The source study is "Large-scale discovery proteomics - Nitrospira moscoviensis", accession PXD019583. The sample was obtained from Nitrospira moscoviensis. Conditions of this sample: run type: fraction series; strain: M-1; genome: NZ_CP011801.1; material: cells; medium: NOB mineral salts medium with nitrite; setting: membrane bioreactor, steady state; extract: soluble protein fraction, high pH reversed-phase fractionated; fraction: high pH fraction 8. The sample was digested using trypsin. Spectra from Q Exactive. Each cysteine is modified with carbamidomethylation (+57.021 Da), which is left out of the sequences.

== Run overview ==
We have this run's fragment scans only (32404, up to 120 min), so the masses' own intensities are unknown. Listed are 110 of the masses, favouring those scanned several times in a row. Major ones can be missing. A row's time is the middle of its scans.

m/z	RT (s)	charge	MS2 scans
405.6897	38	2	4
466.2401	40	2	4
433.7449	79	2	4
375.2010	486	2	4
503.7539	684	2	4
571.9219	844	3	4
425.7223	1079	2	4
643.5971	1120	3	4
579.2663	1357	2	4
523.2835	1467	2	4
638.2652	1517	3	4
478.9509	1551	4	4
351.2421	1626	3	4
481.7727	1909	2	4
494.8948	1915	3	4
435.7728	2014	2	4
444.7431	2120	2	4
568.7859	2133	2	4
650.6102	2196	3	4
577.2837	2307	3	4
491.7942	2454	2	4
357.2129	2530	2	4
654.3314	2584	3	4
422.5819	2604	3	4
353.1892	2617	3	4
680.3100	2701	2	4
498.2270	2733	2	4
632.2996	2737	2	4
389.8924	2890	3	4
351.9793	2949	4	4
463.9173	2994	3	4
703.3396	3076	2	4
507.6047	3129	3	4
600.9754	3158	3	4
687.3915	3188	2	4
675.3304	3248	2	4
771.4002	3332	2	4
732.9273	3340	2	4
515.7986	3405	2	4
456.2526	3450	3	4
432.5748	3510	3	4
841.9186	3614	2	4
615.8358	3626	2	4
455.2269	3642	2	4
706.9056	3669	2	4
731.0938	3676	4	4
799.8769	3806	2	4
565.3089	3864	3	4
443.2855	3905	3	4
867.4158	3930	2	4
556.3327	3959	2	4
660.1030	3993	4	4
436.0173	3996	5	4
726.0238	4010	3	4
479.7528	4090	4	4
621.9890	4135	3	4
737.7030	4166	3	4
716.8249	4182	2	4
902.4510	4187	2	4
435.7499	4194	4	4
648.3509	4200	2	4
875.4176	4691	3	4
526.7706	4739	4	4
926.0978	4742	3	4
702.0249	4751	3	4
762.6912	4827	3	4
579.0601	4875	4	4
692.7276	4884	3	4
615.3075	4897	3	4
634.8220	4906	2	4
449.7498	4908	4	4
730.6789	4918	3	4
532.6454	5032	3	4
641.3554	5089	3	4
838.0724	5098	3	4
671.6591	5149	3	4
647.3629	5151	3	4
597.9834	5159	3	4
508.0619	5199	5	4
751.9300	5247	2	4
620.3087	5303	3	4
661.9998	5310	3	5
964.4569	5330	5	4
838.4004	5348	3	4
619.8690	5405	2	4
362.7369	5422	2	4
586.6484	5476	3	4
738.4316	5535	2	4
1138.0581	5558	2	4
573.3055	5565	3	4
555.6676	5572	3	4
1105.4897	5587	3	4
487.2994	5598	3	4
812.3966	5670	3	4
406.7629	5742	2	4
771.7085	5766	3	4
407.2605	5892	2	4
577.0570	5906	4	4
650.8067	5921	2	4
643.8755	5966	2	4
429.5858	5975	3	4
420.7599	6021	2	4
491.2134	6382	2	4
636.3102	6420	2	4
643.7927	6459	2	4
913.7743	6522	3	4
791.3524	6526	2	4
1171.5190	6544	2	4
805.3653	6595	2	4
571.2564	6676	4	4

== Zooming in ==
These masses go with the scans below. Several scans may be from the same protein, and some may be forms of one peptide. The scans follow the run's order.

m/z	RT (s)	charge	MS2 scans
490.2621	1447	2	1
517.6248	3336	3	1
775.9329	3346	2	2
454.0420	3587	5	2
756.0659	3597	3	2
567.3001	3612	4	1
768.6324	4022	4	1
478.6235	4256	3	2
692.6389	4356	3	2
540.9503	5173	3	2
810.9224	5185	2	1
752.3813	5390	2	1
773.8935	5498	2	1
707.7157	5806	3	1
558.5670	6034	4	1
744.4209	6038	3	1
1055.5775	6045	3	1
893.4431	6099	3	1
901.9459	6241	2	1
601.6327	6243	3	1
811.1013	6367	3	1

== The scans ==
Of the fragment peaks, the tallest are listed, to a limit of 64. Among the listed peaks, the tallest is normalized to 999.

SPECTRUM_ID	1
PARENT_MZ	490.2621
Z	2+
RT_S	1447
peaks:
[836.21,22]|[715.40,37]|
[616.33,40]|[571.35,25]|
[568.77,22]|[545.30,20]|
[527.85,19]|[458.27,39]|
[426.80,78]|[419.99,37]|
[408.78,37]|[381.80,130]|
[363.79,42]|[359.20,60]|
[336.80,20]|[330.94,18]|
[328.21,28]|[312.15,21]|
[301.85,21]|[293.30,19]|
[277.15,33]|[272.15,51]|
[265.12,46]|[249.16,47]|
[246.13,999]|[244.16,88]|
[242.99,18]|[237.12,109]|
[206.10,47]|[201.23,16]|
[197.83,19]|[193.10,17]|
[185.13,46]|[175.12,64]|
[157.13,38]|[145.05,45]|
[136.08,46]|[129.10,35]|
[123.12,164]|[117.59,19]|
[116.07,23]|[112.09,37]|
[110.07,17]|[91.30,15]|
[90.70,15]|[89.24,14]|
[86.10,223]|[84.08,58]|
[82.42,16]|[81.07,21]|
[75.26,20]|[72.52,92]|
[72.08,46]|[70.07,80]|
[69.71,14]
Rank 1: TYVAVEAAR (prob. 0.90)
Source protein: Putative Helicase (N-terminal) (NITMOv2_2416, A0A0K2GCZ4)
Peak assignments: 237.12: a2; 175.12: y1; 265.12: b2; 136.08: immonium Y; 72.08: immonium V; 616.33: y6; 715.40: y7; 112.09: immonium R-NH3; 545.30: y5

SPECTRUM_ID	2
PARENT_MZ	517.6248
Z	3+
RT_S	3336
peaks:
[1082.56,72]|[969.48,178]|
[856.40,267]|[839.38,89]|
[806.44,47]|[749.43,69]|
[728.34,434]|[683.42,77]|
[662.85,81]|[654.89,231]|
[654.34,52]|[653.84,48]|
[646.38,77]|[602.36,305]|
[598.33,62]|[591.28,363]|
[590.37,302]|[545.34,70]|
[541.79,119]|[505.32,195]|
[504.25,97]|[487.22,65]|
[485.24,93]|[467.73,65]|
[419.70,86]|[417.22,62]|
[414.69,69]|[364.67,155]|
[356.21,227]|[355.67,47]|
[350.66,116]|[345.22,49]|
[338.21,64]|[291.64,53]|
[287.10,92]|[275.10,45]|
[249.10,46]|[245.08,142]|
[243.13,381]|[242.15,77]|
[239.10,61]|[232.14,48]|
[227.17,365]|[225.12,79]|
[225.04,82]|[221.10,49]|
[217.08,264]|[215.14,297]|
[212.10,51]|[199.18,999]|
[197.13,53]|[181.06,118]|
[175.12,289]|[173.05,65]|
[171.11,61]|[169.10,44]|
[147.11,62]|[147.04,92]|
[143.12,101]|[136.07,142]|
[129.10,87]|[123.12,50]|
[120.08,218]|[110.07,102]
Rank 1: LIELLLQHSSQNR (prob. 0.99)
Source protein: Putative Helicase (N-terminal) (NITMOv2_2416, A0A0K2GCZ4)
Peak assignments: 199.18: a2; 728.34: y6; 243.13: int. IE; 227.17: b2; 591.28: y5; 215.14: int. IE-CO; 175.12: y1; 856.40: y7; 356.21: b3; 969.48: y8; 364.67: y6++; 541.79: y9++; 110.07: immonium H; 504.25: y4; 485.24: y8++; 839.38: y7-NH3; 419.70: y7-H2O++; 662.85: y11++; 225.12: int. IE-H2O; 242.15: int. LQ; 1082.56: y9; 487.22: y4-NH3; 338.21: b3-H2O; 598.33: y10++; 417.22: y3; 654.34: y11-NH3++; 653.84: y11-H2O++; 355.67: y6-H2O++

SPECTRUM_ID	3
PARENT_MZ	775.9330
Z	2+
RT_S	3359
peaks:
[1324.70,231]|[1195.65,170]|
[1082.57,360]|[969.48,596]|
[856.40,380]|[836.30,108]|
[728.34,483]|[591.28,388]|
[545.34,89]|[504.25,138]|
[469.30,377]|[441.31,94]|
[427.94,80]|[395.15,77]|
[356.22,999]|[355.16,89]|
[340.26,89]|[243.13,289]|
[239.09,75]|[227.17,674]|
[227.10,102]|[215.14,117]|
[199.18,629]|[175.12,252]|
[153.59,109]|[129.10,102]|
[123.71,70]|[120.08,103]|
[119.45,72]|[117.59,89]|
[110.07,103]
The same neutral mass as scan 2, in a different charge state and at about the same time. The peaks in common include scan 2's b3, y1, y4, y5, y6, y7, y8 and y9.
Rank 1: LIELLLQHSSQNR (prob. 0.99)
Source protein: Putative Helicase (N-terminal) (NITMOv2_2416, A0A0K2GCZ4)
Peak assignments: 356.22: b3; 227.17: b2; 199.18: a2; 969.48: y8; 728.34: y6; 591.28: y5; 856.40: y7; 469.30: b4; 1082.57: y9; 243.13: int. IE; 175.12: y1; 1324.70: y11; 1195.65: y10; 504.25: y4; 215.14: int. IE-CO; 110.07: immonium H; 441.31: a4; 340.26: int. LLL

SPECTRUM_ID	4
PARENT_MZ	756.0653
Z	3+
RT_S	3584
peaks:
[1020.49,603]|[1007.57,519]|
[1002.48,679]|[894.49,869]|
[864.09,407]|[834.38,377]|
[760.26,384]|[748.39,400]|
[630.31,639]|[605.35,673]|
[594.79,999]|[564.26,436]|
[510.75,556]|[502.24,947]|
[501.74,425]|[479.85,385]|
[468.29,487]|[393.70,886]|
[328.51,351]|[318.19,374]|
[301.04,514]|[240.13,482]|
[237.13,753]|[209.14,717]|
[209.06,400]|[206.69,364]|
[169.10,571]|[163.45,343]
Rank 1: HVVHPTDFSPAALAAFHHALK (prob. 0.90)
Source protein: Putative Universal stress protein (NITMOv2_2991, A0A0K2GEL7)
Peak assignments: 594.79: b11++; 393.70: b7++; 894.49: y8; 237.13: b2; 209.14: a2; 1002.48: b9-H2O; 605.35: y5; 630.31: b12++; 1020.49: b9; 169.10: int. PA; 510.75: b9++; 1007.57: y9; 468.29: y4; 240.13: int. PAA; 501.74: b9-H2O++; 318.19: b3-H2O

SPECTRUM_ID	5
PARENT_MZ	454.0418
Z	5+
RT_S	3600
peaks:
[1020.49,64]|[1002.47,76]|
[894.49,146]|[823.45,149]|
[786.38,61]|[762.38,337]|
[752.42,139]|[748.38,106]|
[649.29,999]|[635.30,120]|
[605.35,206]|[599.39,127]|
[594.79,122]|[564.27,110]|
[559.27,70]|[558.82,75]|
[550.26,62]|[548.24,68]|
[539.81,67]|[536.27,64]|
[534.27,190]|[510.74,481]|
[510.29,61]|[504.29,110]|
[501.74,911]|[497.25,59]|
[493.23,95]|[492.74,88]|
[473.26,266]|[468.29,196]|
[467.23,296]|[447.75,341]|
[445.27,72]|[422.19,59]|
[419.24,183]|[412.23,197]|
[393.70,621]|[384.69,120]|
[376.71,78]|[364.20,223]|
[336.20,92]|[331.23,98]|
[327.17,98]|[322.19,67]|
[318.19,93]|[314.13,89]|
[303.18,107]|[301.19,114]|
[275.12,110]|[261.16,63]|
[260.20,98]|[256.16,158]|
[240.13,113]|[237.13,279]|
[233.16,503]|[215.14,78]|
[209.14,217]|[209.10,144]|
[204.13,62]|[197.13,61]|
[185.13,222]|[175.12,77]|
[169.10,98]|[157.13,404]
Same neutral mass as scan 4, in a different charge state and at about the same time. Recurring here: that scan's b2, b7++, b9, b9++, b11++, y4, y5 and y8.
Rank 1: HVVHPTDFSPAALAAFHHALK (prob. 0.99)
Source protein: Putative Universal stress protein (NITMOv2_2991, A0A0K2GEL7)
Peak assignments: 501.74: b9-H2O++; 393.70: b7++; 510.74: b9++; 157.13: int. AL-CO; 447.75: y8++; 467.23: b8++; 237.13: b2; 473.26: b4; 185.13: int. AL; 209.14: a2; 605.35: y5; 412.23: y7++; 468.29: y4; 256.16: int. AAL; 823.45: y7; 894.49: y8; 209.10: int. HA; 752.42: y6; 594.79: b11++; 384.69: b7-H2O++; 240.13: int. PAA; 504.29: y9++; 275.12: int. HH; 303.18: y5++; 260.20: y2; 331.23: y3; 169.10: int. PA; 493.23: int. AFHH; 318.19: b3-H2O; 336.20: b3; 314.13: int. PTD; 376.71: y6++; 1002.47: b9-H2O; 445.27: a4; 559.27: b10++; 548.24: int. PTDFS; 322.19: int. HAL; 539.81: y10++; 1020.49: b9; 550.26: b10-H2O++; 786.38: b7; 422.19: int. FHH

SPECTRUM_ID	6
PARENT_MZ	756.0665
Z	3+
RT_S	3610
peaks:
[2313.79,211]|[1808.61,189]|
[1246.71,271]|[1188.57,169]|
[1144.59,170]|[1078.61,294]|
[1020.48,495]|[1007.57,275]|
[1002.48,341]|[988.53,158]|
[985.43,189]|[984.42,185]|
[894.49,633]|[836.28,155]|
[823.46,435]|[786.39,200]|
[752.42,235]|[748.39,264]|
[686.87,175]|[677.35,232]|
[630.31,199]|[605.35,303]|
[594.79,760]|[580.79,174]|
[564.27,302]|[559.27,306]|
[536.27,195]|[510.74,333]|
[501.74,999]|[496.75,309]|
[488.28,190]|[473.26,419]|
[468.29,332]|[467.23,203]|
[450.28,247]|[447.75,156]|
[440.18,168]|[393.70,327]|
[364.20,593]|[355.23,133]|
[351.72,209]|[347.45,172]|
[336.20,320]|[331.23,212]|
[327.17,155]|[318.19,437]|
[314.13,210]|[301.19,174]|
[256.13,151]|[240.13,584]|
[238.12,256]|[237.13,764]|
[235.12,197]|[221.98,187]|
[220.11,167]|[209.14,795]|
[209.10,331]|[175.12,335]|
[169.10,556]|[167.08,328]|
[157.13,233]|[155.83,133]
Same precursor as scan 4 and at about the same time. Shared peaks include scan 4's b9, b9++, b11++, b12++, y4, y5, y8 and y9.
Rank 1: HVVHPTDFSPAALAAFHHALK (prob. 0.99)
Source protein: Putative Universal stress protein (NITMOv2_2991, A0A0K2GEL7)
Peak assignments: 501.74: b9-H2O++; 209.14: a2; 237.13: b2; 594.79: b11++; 894.49: y8; 240.13: int. PAA; 169.10: int. PA; 1020.48: b9; 318.19: b3-H2O; 823.46: y7; 473.26: b4; 1002.48: b9-H2O; 510.74: b9++; 468.29: y4; 209.10: int. HA; 393.70: b7++; 336.20: b3; 559.27: b10++; 605.35: y5; 1078.61: y10; 1007.57: y9; 1246.71: y12; 238.12: int. SPA-H2O; 752.42: y6; 331.23: y3; 314.13: int. PTD; 467.23: b8++; 786.39: b7; 630.31: b12++; 235.12: int. HP; 1188.57: b11; 447.75: y8++; 327.17: b6-H2O++; 256.13: int. SPA

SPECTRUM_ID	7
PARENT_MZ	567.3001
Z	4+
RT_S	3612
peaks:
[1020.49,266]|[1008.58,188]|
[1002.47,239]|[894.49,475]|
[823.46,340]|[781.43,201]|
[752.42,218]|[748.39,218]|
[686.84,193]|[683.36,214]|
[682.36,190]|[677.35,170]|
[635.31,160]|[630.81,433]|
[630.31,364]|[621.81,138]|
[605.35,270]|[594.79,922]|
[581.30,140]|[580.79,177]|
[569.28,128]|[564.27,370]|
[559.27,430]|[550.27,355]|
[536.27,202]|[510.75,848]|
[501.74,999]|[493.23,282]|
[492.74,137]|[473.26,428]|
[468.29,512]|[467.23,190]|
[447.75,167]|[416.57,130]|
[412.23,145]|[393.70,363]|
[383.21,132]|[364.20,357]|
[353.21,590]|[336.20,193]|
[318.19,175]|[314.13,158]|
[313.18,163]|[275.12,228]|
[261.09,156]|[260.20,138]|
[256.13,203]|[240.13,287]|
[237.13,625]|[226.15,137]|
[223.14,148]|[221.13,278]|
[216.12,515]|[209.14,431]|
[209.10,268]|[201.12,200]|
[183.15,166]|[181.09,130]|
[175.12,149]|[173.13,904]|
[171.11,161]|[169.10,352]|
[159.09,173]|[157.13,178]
Same neutral mass as scan 5, at another charge and at about the same time. Shared peaks include that scan's y2, y4, y5, y6, y7, y7++, y8 and y8++.
Rank 1: HVVHPTDFSPAALAAFHHALK (prob. 0.99)
Source protein: Putative Universal stress protein (NITMOv2_2991, A0A0K2GEL7)
Peak assignments: 501.74: b9-H2O++; 594.79: b11++; 510.75: b9++; 237.13: b2; 468.29: y4; 894.49: y8; 630.81: b12++ 13C; 209.14: a2; 559.27: b10++; 473.26: b4; 630.31: b12++; 393.70: b7++; 550.27: b10-H2O++; 169.10: int. PA; 823.46: y7; 240.13: int. PAA; 605.35: y5; 209.10: int. HA; 1020.49: b9; 1002.47: b9-H2O; 275.12: int. HH; 752.42: y6; 256.13: int. SPA; 336.20: b3; 467.23: b8++; 318.19: b3-H2O; 677.35: y19+++; 447.75: y8++; 314.13: int. PTD; 412.23: y7++; 260.20: y2

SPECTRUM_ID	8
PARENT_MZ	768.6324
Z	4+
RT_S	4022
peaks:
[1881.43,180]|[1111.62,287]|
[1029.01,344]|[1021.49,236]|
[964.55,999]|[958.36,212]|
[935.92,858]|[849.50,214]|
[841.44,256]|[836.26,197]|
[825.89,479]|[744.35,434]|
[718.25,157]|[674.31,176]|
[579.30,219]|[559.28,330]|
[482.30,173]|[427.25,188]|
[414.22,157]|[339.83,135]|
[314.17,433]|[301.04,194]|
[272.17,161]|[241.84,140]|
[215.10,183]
Rank 1: SSKPGTLISASGIGYYGASDDRVLDESAPR with an M+2 precursor (prob. 0.60)
Source protein: Epimerase family protein YfcH (NITMOv2_0139, A0A0K2G6U5), if the peptide is right
Peak assignments: 935.92: y17++; 825.89: y15++; 744.35: y14++; 559.28: y5; 579.30: y10++; 427.25: b9-H2O++; 674.31: y6; 482.30: int. PGTLI; 272.17: y2

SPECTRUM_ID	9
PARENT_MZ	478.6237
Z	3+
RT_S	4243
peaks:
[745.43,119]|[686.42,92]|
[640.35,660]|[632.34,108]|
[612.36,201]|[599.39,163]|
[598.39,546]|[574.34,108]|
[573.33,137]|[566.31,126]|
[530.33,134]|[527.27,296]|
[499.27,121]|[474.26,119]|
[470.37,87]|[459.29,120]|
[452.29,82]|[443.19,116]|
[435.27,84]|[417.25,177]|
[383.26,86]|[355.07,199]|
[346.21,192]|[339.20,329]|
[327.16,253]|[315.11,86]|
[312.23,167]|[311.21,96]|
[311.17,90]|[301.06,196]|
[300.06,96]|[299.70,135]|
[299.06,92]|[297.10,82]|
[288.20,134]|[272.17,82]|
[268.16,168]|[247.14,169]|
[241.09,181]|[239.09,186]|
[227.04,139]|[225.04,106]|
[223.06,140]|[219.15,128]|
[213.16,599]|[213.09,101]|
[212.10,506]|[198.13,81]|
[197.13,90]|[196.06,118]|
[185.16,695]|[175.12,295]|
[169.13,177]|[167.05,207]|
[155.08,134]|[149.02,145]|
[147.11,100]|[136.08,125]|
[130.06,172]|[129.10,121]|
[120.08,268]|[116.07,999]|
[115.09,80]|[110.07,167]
Rank 1: RPSWLPVPGLALK (prob. 0.90)
Source protein: Epimerase family protein YfcH (NITMOv2_0139, A0A0K2G6U5)
Peak assignments: 640.35: b5; 598.39: y6; 527.27: b4; 612.36: a5; 299.70: y6++; 129.10: y1-H2O; 499.27: a4; 147.11: y1

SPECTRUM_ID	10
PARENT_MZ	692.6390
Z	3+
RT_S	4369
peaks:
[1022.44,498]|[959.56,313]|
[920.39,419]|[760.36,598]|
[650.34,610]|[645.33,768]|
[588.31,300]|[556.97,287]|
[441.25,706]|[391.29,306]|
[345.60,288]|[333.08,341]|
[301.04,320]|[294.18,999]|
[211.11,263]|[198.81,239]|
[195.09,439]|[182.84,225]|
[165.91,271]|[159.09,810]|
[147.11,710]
Rank 1: LWGHGVSSCATCDGFFFK (prob. 0.90)
Source protein: Thioredoxin reductase (trxB, A0A0K2G8Z8)
Peak assignments: 294.18: y2; 159.09: immonium W; 645.33: y5; 147.11: y1; 441.25: y3; 650.34: b6; 760.36: y6; 195.09: int. GH; 920.39: y7; 333.08: int. CDG; 588.31: y4

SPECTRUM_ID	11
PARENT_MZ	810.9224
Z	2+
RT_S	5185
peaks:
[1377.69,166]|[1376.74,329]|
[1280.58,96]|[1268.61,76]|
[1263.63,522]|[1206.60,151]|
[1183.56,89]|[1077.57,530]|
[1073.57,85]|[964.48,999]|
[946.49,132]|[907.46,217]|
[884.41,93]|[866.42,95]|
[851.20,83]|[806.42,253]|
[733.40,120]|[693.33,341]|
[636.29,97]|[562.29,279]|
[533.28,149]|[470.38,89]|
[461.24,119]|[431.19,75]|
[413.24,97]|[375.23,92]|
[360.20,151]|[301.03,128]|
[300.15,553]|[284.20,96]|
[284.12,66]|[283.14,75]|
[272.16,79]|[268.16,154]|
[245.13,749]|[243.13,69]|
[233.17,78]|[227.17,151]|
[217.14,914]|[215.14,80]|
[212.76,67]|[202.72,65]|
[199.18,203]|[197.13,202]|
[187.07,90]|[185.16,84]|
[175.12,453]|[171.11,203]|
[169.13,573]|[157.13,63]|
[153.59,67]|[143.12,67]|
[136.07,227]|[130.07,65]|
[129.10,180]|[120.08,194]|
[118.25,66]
Rank 1: IMLGELGTLMTTGQR (prob. 0.99)
Source protein: Epimerase family protein YfcH (NITMOv2_0139, A0A0K2G6U5)
Peak assignments: 964.48: y9; 217.14: a2; 245.13: b2; 300.15: int. LGE; 1077.57: y10; 1263.63: y12; 175.12: y1; 693.33: y6; 562.29: y5; 806.42: y7; 907.46: y8; 171.11: int. LG; 197.13: int. TL-H2O; 360.20: y3; 1206.60: y11; 461.24: y4; 413.24: int. LGEL; 187.07: int. GE; 215.14: int. TL; 272.16: int. LGT; 431.19: int. MLGE; 243.13: int. EL; 143.12: int. LG-CO

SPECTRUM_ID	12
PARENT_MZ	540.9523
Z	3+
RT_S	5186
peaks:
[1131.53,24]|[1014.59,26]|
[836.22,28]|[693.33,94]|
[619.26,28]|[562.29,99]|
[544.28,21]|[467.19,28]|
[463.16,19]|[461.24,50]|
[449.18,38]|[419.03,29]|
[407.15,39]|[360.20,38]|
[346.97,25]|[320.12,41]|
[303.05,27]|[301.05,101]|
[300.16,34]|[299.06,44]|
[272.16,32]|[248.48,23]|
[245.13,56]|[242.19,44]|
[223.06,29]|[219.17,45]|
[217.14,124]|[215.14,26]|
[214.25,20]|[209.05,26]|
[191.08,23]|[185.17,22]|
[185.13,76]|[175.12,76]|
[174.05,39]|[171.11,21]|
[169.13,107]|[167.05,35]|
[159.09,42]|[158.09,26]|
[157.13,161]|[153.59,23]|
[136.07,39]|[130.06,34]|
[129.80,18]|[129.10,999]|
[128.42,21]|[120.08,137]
Same neutral mass as scan 11, in a different charge state and at about the same time. Recurring here: scan 11's b2, y1, y3, y4, y5 and y6.
Rank 1: IMLGELGTLMTTGQR (prob. 0.99)
Source protein: Epimerase family protein YfcH (NITMOv2_0139, A0A0K2G6U5)
Peak assignments: 217.14: a2; 562.29: y5; 693.33: y6; 175.12: y1; 245.13: b2; 461.24: y4; 360.20: y3; 158.09: y1-NH3; 544.28: b5

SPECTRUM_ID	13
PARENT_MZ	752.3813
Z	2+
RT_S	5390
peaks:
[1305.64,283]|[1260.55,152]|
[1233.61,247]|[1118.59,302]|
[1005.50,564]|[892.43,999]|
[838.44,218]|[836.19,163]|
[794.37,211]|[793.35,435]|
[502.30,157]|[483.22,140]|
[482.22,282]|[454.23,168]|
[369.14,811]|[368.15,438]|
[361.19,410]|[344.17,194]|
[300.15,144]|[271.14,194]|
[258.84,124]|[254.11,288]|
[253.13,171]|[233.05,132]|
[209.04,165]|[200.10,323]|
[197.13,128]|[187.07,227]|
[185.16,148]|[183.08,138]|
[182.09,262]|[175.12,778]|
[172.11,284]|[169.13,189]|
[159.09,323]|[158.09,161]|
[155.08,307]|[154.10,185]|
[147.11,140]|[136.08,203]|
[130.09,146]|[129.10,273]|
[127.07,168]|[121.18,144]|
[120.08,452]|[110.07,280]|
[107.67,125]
Rank 1: QAADLIVMATEWR (prob. 0.99)
Source protein: Putative Universal stress protein (NITMOv2_2991, A0A0K2GEL7)
Peak assignments: 892.43: y7; 369.14: b4-NH3; 175.12: y1; 1005.50: y8; 368.15: b4-H2O; 793.35: y6; 361.19: y2; 159.09: immonium W; 200.10: b2; 1118.59: y9; 254.11: b3-NH3; 172.11: a2; 482.22: b5-NH3; 182.09: b2-H2O; 1233.61: y10; 187.07: int. AD; 271.14: b3; 344.17: y2-NH3; 253.13: b3-H2O; 158.09: y1-NH3; 300.15: int. ADL; 183.08: b2-NH3

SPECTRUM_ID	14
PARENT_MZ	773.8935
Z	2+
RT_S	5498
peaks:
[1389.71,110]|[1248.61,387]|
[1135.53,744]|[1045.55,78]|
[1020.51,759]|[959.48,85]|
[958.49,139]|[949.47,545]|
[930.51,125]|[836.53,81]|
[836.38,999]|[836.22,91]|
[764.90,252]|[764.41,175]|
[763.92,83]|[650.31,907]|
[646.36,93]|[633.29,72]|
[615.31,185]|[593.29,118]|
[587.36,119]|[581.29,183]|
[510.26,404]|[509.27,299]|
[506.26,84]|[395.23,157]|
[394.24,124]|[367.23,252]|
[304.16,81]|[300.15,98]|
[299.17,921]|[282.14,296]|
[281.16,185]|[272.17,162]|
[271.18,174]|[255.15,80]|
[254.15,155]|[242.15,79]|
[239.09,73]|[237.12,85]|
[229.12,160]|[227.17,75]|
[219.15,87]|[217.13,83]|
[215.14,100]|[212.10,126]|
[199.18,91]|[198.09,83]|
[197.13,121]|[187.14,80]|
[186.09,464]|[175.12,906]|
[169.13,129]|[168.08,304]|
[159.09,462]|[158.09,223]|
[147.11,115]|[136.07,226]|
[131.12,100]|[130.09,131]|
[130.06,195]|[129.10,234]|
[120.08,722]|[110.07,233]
Rank 1: QGLLDALWGSTTER (prob. 0.99)
Source protein: Putative Universal stress protein (NITMOv2_2991, A0A0K2GEL7)
Peak assignments: 836.38: y7; 299.17: b3; 650.31: y6; 175.12: y1; 1020.51: y9; 1135.53: y10; 949.47: y8; 186.09: b2; 159.09: immonium W; 510.26: b5-NH3; 1248.61: y11; 168.08: b2-H2O; 509.27: b5-H2O; 282.14: b3-NH3; 764.90: parent-H2O++; 158.09: a2; 281.16: b3-H2O; 581.29: b6-NH3; 271.18: a3; 229.12: int. LD; 395.23: b4-NH3; 394.24: b4-H2O; 593.29: y5; 300.15: int. LDA; 199.18: int. LL-CO; 506.26: y4; 304.16: y2; 227.17: int. LL

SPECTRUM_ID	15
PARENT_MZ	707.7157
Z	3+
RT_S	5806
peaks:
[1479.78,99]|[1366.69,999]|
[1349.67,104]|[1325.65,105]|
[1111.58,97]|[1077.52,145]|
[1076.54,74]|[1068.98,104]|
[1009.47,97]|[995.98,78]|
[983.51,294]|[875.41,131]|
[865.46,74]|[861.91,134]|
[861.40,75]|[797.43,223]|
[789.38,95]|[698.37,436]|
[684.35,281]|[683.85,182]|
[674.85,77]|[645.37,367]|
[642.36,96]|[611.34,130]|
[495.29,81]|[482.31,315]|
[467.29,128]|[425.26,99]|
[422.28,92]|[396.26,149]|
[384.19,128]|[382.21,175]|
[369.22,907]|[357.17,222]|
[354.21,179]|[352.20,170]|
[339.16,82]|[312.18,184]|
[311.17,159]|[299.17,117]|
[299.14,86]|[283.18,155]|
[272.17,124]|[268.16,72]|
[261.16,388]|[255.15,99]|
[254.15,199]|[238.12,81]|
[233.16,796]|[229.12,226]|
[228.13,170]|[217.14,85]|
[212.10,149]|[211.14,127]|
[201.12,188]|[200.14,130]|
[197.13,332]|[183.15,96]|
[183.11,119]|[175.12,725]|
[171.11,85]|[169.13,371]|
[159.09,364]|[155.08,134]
Rank 1: LFAGGPVLPGTQWVSWIHR (prob. 0.99)
Source protein: Epimerase family protein YfcH (NITMOv2_0139, A0A0K2G6U5)
Peak assignments: 1366.69: y11; 233.16: a2; 175.12: y1; 698.37: y5; 261.16: b2; 169.13: int. PV-CO; 159.09: immonium W; 197.13: int. PV; 983.51: y7; 684.35: y11++ 13C; 797.43: y6; 254.15: int. GPV; 312.18: y2; 683.85: y11++; 311.17: int. GGPV; 212.10: int. GGP; 155.08: int. GP; 611.34: y4; 384.19: int. PGTQ; 211.14: int. LP; 1349.67: y11-NH3; 1479.78: y12; 425.26: y3; 1111.58: y8; 183.15: int. LP-CO; 642.36: b7; 674.85: y11-H2O++; 268.16: int. LPG

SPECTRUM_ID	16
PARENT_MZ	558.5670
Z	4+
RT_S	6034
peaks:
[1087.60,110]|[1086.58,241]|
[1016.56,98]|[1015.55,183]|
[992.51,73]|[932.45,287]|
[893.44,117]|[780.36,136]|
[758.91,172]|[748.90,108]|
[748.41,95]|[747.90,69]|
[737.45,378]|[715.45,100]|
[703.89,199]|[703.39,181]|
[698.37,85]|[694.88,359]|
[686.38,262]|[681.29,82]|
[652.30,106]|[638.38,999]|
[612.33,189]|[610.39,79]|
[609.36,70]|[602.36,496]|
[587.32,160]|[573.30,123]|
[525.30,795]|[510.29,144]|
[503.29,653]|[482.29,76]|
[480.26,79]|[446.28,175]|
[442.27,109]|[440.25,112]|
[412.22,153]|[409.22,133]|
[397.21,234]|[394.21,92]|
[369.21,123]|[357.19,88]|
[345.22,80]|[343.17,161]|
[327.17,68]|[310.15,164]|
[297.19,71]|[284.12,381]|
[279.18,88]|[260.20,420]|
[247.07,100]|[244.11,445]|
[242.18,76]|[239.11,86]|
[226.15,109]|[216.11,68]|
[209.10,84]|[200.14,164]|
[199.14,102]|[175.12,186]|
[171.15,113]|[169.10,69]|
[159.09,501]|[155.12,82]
Rank 1: KPADLLVVATHAGDQLVGWLK (prob. 0.99)
Source protein: Putative Universal stress protein (NITMOv2_2991, A0A0K2GEL7)
Peak assignments: 638.38: b6; 525.30: b5; 503.29: y4; 159.09: immonium W; 602.36: y5; 244.11: int. GW; 260.20: y2; 284.12: int. PAD; 737.45: b7; 694.88: b14++; 1086.58: y10; 397.21: int. PADL; 612.33: y11++; 1015.55: y9; 446.28: y3; 758.91: b15++; 310.15: int. ATH; 343.17: int. VGW; 412.22: b4; 510.29: int. PADLL; 409.22: int. VATH; 171.15: int. VV-CO; 226.15: b2; 199.14: int. VV; 715.45: y6; 394.21: b4-H2O; 357.19: int. GWL; 279.18: b3-H2O; 239.11: int. TH; 698.37: y13++; 209.10: int. HA; 610.39: a6; 242.18: y2-H2O; 297.19: b3; 609.36: int. PADLLV; 169.10: int. PA; 747.90: y14++; 216.11: int. GW-CO

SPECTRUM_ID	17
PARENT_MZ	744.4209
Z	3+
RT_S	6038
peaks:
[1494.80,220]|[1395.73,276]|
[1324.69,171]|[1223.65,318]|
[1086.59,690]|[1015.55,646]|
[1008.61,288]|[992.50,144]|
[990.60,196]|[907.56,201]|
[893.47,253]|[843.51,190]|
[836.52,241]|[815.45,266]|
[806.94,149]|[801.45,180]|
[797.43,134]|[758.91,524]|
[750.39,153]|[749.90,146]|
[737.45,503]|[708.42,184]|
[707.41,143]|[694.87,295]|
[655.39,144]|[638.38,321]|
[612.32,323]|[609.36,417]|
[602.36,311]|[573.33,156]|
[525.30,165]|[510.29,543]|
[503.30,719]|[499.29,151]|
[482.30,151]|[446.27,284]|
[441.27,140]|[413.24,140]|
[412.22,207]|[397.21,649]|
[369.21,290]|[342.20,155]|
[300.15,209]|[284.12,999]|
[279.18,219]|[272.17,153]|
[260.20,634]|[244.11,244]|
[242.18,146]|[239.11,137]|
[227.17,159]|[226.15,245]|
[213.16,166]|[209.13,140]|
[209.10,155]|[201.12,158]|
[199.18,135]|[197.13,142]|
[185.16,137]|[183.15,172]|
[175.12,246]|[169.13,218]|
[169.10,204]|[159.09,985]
Same neutral mass as scan 16, at another charge and at about the same time. Shared peaks include that scan's b15++, y2, y3, y4, y5, y9, y10 and y11++.
Rank 1: KPADLLVVATHAGDQLVGWLK (prob. 0.99)
Source protein: Putative Universal stress protein (NITMOv2_2991, A0A0K2GEL7)
Peak assignments: 284.12: int. PAD; 159.09: immonium W; 503.30: y4; 1086.59: y10; 397.21: int. PADL; 1015.55: y9; 260.20: y2; 510.29: int. PADLL; 758.91: b15++; 737.45: b7; 609.36: int. PADLLV; 612.32: y11++; 638.38: b6; 1223.65: y11; 602.36: y5; 694.87: b14++; 1008.61: b10; 446.27: y3; 1395.73: y13; 815.45: b16++; 226.15: b2; 244.11: int. GW; 836.52: b8; 1494.80: y14; 279.18: b3-H2O; 300.15: int. ADL; 412.22: b4; 169.10: int. PA; 907.56: b9; 990.60: b10-H2O; 843.51: y7; 1324.69: y12; 213.16: int. LV; 525.30: b5; 227.17: int. LL; 573.33: b11++; 342.20: int. DLL; 209.10: int. HA; 750.39: b15-NH3++; 806.94: b16-NH3++; 242.18: y2-H2O; 749.90: b15-H2O++; 209.13: b2-NH3; 413.24: int. ADLL; 441.27: int. DLLV; 185.16: int. LV-CO; 239.11: int. TH; 199.18: int. LL-CO; 797.43: y15++

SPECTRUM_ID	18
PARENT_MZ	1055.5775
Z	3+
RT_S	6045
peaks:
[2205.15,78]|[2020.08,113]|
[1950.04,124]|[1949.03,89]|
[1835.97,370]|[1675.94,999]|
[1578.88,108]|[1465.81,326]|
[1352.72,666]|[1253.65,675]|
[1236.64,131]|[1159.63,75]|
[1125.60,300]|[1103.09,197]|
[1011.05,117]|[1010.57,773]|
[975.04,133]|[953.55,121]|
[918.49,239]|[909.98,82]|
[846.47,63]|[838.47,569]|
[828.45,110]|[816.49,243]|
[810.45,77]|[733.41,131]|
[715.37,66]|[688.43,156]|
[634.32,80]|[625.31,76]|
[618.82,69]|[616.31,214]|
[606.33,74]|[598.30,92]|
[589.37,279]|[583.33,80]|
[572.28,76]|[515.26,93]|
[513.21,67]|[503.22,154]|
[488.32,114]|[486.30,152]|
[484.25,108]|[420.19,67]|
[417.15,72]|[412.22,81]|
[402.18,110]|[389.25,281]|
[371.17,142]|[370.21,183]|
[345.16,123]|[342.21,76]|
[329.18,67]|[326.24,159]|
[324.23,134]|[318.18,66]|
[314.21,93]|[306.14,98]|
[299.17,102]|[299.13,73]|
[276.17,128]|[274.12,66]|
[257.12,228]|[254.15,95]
Rank 1: IVLTGGTGFIGQALCPLLVQDGHQVTVLTR with an M+1 precursor (prob. 0.99)
Source protein: Epimerase family protein YfcH (NITMOv2_0139, A0A0K2G6U5)
Peak assignments: 1675.94: y15; 1010.57: y9; 1253.65: y11; 1352.72: y12; 838.47: y15++; 1835.97: y16; 1465.81: y13; 1125.60: y10; 389.25: y3; 589.37: y5; 816.49: y7; 918.49: y16++; 257.12: int. GQA; 1103.09: y20++; 370.21: int. IGQA; 326.24: b3; 688.43: y6; 371.17: int. LCP; 324.23: int. PLL; 975.04: y17++; 733.41: y13++; 1236.64: y11-NH3; 276.17: y2; 1950.04: y17 13C; 345.16: int. ALC; 953.55: y8; 488.32: y4; 2020.08: y18; 828.45: b9-H2O; 1578.88: y14; 299.17: int. IGQ; 306.14: int. TGF; 314.21: int. VLT; 1949.03: y17; 909.98: y16-NH3++; 2205.15: y20; 1159.63: y21++; 618.82: y11-NH3++; 329.18: int. QVT; 274.12: int. LC; 318.18: int. GFI; 846.47: b9

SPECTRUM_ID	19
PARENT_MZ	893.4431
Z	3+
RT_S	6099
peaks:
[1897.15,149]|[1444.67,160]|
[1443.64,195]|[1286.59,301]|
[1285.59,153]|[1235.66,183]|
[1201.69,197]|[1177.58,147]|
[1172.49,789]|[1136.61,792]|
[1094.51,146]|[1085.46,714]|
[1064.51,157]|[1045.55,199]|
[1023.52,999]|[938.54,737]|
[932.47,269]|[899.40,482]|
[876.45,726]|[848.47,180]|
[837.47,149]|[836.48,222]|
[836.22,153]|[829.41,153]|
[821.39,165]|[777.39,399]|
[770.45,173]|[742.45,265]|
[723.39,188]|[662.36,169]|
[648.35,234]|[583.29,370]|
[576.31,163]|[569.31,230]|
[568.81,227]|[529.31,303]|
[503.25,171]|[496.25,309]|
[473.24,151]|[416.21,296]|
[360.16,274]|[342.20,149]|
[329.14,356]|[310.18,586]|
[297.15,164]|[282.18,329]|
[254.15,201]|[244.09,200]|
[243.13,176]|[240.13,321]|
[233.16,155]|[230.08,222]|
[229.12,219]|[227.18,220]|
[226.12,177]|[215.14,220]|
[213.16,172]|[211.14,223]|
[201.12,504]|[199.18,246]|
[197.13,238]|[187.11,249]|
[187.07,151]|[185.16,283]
Rank 1: SVNPHLEVFLVSAISGEGMQSWYK (prob. 0.99)
Source protein: Hydrogenase nickel incorporation protein (hypB, A0A088ND36)
Peak assignments: 1023.52: b9; 1136.61: b10; 1172.49: y10; 876.45: b8; 1085.46: y9; 310.18: y2; 201.12: int. IS; 899.40: y7; 777.39: b7; 583.29: y4; 496.25: y3; 185.16: int. LV-CO; 187.11: b2; 648.35: b6; 569.31: b10++ 13C; 568.81: b10++; 215.14: int. LE-CO; 229.12: int. EV; 244.09: int. GEG; 1443.64: y13; 1235.66: b11; 243.13: int. LE; 213.16: int. LV; 503.25: b9-H2O++; 576.31: int. PHLEV; 1285.59: y11; 187.07: int. GE

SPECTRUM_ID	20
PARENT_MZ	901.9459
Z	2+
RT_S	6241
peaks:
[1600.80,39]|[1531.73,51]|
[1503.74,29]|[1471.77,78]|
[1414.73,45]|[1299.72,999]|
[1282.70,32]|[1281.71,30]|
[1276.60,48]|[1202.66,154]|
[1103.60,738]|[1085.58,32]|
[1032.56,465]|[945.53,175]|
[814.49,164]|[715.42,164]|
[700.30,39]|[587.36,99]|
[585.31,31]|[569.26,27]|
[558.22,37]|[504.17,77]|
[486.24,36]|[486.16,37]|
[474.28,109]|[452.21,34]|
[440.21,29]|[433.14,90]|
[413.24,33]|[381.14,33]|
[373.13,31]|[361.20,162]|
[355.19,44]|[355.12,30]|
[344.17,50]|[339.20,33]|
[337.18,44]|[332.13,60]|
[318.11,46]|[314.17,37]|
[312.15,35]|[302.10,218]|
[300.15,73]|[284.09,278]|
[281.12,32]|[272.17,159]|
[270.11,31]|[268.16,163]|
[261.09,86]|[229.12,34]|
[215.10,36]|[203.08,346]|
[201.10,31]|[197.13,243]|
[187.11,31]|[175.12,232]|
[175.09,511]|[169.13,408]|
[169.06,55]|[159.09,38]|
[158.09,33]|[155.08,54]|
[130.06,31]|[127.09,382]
Rank 1: AMEGDPVASMVQLLWR (prob. 0.99)
Source protein: Putative Universal stress protein (NITMOv2_2991, A0A0K2GEL7)
Peak assignments: 1299.72: y11; 1103.60: y9; 175.09: a2; 1032.56: y8; 169.13: int. PV-CO; 203.08: b2; 284.09: int. EGD-H2O; 197.13: int. PV; 175.12: y1; 302.10: int. EGD; 945.53: y7; 715.42: y5; 814.49: y6; 268.16: int. PVA; 361.20: y2; 1202.66: y10; 474.28: y3; 587.36: y4; 433.14: int. MEGD; 261.09: int. ME; 1471.77: y13; 504.17: b5; 332.13: b3; 344.17: y2-NH3; 318.11: int. MEG; 1414.73: y12; 355.19: int. PVAS; 700.30: b7; 1600.80: y14; 159.09: immonium W; 486.16: b5-H2O; 486.24: int. PVASM; 312.15: int. DPV; 158.09: y1-NH3; 1282.70: y11-NH3; 1085.58: y9-H2O; 270.11: int. GDP; 1281.71: y11-H2O

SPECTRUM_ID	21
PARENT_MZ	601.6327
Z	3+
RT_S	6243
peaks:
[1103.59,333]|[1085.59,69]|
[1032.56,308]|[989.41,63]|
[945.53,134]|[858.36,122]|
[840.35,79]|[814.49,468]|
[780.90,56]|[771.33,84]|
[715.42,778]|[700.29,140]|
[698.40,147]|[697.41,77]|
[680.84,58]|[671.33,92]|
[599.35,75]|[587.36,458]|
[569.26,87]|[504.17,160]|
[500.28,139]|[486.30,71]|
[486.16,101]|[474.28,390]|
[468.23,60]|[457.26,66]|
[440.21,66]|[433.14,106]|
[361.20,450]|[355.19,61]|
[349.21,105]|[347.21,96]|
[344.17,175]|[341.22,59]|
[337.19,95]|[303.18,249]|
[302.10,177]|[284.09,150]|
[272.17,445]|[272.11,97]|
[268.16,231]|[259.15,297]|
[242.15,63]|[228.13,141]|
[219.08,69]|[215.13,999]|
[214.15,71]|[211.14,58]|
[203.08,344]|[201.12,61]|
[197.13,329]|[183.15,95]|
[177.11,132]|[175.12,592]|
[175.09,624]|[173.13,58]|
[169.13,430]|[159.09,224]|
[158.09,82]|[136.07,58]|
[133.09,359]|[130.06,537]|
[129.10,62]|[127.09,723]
The same neutral mass as scan 20, at another charge and at about the same time. Recurring here: that scan's y2, y3, y4, y5, y6, y7, y8 and y9.
Rank 1: AMEGDPVASMVQLLWR (prob. 0.99)
Source protein: Putative Universal stress protein (NITMOv2_2991, A0A0K2GEL7)
Peak assignments: 715.42: y5; 175.09: a2; 175.12: y1; 814.49: y6; 587.36: y4; 361.20: y2; 169.13: int. PV-CO; 474.28: y3; 203.08: b2; 1103.59: y9; 197.13: int. PV; 1032.56: y8; 268.16: int. PVA; 159.09: immonium W; 302.10: int. EGD; 344.17: y2-NH3; 504.17: b5; 284.09: int. EGD-H2O; 698.40: y5-NH3; 228.13: int. VQ; 700.29: b7; 945.53: y7; 858.36: b9; 433.14: int. MEGD; 486.16: b5-H2O; 771.33: b8; 158.09: y1-NH3; 840.35: b9-H2O; 214.15: int. QL-CO; 219.08: int. SM; 1085.59: y9-H2O; 457.26: y3-NH3; 242.15: int. QL; 989.41: b10; 355.19: int. PVAS; 341.22: int. VQL

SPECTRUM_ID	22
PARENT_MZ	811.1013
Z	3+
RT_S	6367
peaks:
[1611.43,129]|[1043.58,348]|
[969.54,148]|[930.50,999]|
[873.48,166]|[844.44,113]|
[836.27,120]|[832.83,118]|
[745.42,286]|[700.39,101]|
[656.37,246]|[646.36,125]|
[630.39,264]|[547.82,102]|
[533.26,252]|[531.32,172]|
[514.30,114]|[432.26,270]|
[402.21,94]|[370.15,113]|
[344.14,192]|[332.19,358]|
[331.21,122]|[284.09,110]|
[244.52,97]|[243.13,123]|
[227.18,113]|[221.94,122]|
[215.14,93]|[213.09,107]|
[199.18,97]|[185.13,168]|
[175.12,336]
Rank 1: IAFIWNSIVEDVLGQDVVTGVR with an M+1 precursor (prob. 0.90); or IAFIWN(+0.98)SIVEDVLGQDVVTGVR (prob. 0.10)
A deamidated peptide is hard to tell from a heavier isotope of the unmodified one.
Source protein: Thioredoxin reductase (trxB, A0A0K2G8Z8)
Peak assignments, assuming the first: 930.50: y9; 332.19: b3; 1043.58: y10; 175.12: y1; 432.26: y4; 630.39: y6; 344.14: int. VED; 531.32: y5; 185.13: b2; 873.48: y8; 331.21: y3; 514.30: y5-NH3

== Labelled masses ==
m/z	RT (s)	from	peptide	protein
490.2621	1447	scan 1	TYVAVEAAR	Putative Helicase (N-terminal) (A0A0K2GCZ4)
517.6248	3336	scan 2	LIELLLQHSSQNR	Putative Helicase (N-terminal) (A0A0K2GCZ4)
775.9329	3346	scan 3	LIELLLQHSSQNR	Putative Helicase (N-terminal) (A0A0K2GCZ4)
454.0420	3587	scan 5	HVVHPTDFSPAALAAFHHALK	Putative Universal stress protein (A0A0K2GEL7)
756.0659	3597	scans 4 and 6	HVVHPTDFSPAALAAFHHALK	Putative Universal stress protein (A0A0K2GEL7)
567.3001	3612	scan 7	HVVHPTDFSPAALAAFHHALK	Putative Universal stress protein (A0A0K2GEL7)
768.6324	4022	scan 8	SSKPGTLISASGIGYYGASDDRVLDESAPR with an M+2 precursor (uncertain)	Epimerase family protein YfcH (A0A0K2G6U5), if the peptide is right
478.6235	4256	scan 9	RPSWLPVPGLALK	Epimerase family protein YfcH (A0A0K2G6U5)
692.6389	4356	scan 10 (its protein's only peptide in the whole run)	LWGHGVSSCATCDGFFFK	trxB (rests on one peptide)
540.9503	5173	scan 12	IMLGELGTLMTTGQR	Epimerase family protein YfcH (A0A0K2G6U5)
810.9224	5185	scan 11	IMLGELGTLMTTGQR	Epimerase family protein YfcH (A0A0K2G6U5)
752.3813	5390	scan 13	QAADLIVMATEWR	Putative Universal stress protein (A0A0K2GEL7)
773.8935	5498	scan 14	QGLLDALWGSTTER	Putative Universal stress protein (A0A0K2GEL7)
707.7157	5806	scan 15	LFAGGPVLPGTQWVSWIHR	Epimerase family protein YfcH (A0A0K2G6U5)
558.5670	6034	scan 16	KPADLLVVATHAGDQLVGWLK	Putative Universal stress protein (A0A0K2GEL7)
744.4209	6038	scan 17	KPADLLVVATHAGDQLVGWLK	Putative Universal stress protein (A0A0K2GEL7)
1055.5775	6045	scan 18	IVLTGGTGFIGQALCPLLVQDGHQVTVLTR with an M+1 precursor	Epimerase family protein YfcH (A0A0K2G6U5)
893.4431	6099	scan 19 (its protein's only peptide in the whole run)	SVNPHLEVFLVSAISGEGMQSWYK	hypB (rests on one peptide)
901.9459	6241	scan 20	AMEGDPVASMVQLLWR	Putative Universal stress protein (A0A0K2GEL7)
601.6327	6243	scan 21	AMEGDPVASMVQLLWR	Putative Universal stress protein (A0A0K2GEL7)
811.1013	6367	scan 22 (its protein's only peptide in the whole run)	IAFIWNSIVEDVLGQDVVTGVR with an M+1 precursor	trxB (rests on one peptide)

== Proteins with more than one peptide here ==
- Scans 1, 2 and 3: 2 peptides of Putative Helicase (N-terminal) (NITMOv2_2416, A0A0K2GCZ4). These scans cover residues 37-49 and 147-155 of its 353 residues.
- Scans 4, 5, 6, 7, 13, 14, 16, 17, 20 and 21: 5 peptides of Putative Universal stress protein (NITMOv2_2991, A0A0K2GEL7). These scans cover residues 14-34, 94-130 and 243-269 of its 296 residues.
- Scans 9, 11, 12, 15 and 18: 4 peptides of Epimerase family protein YfcH (NITMOv2_0139, A0A0K2G6U5). These scans cover residues 3-32, 188-206 and 249-276 of its 309 residues. Scan 8 may belong here too.
- Scans 10 and 22: 2 peptides of Thioredoxin reductase (trxB, A0A0K2G8Z8). These scans cover residues 124-141 and 193-214 of its 306 residues.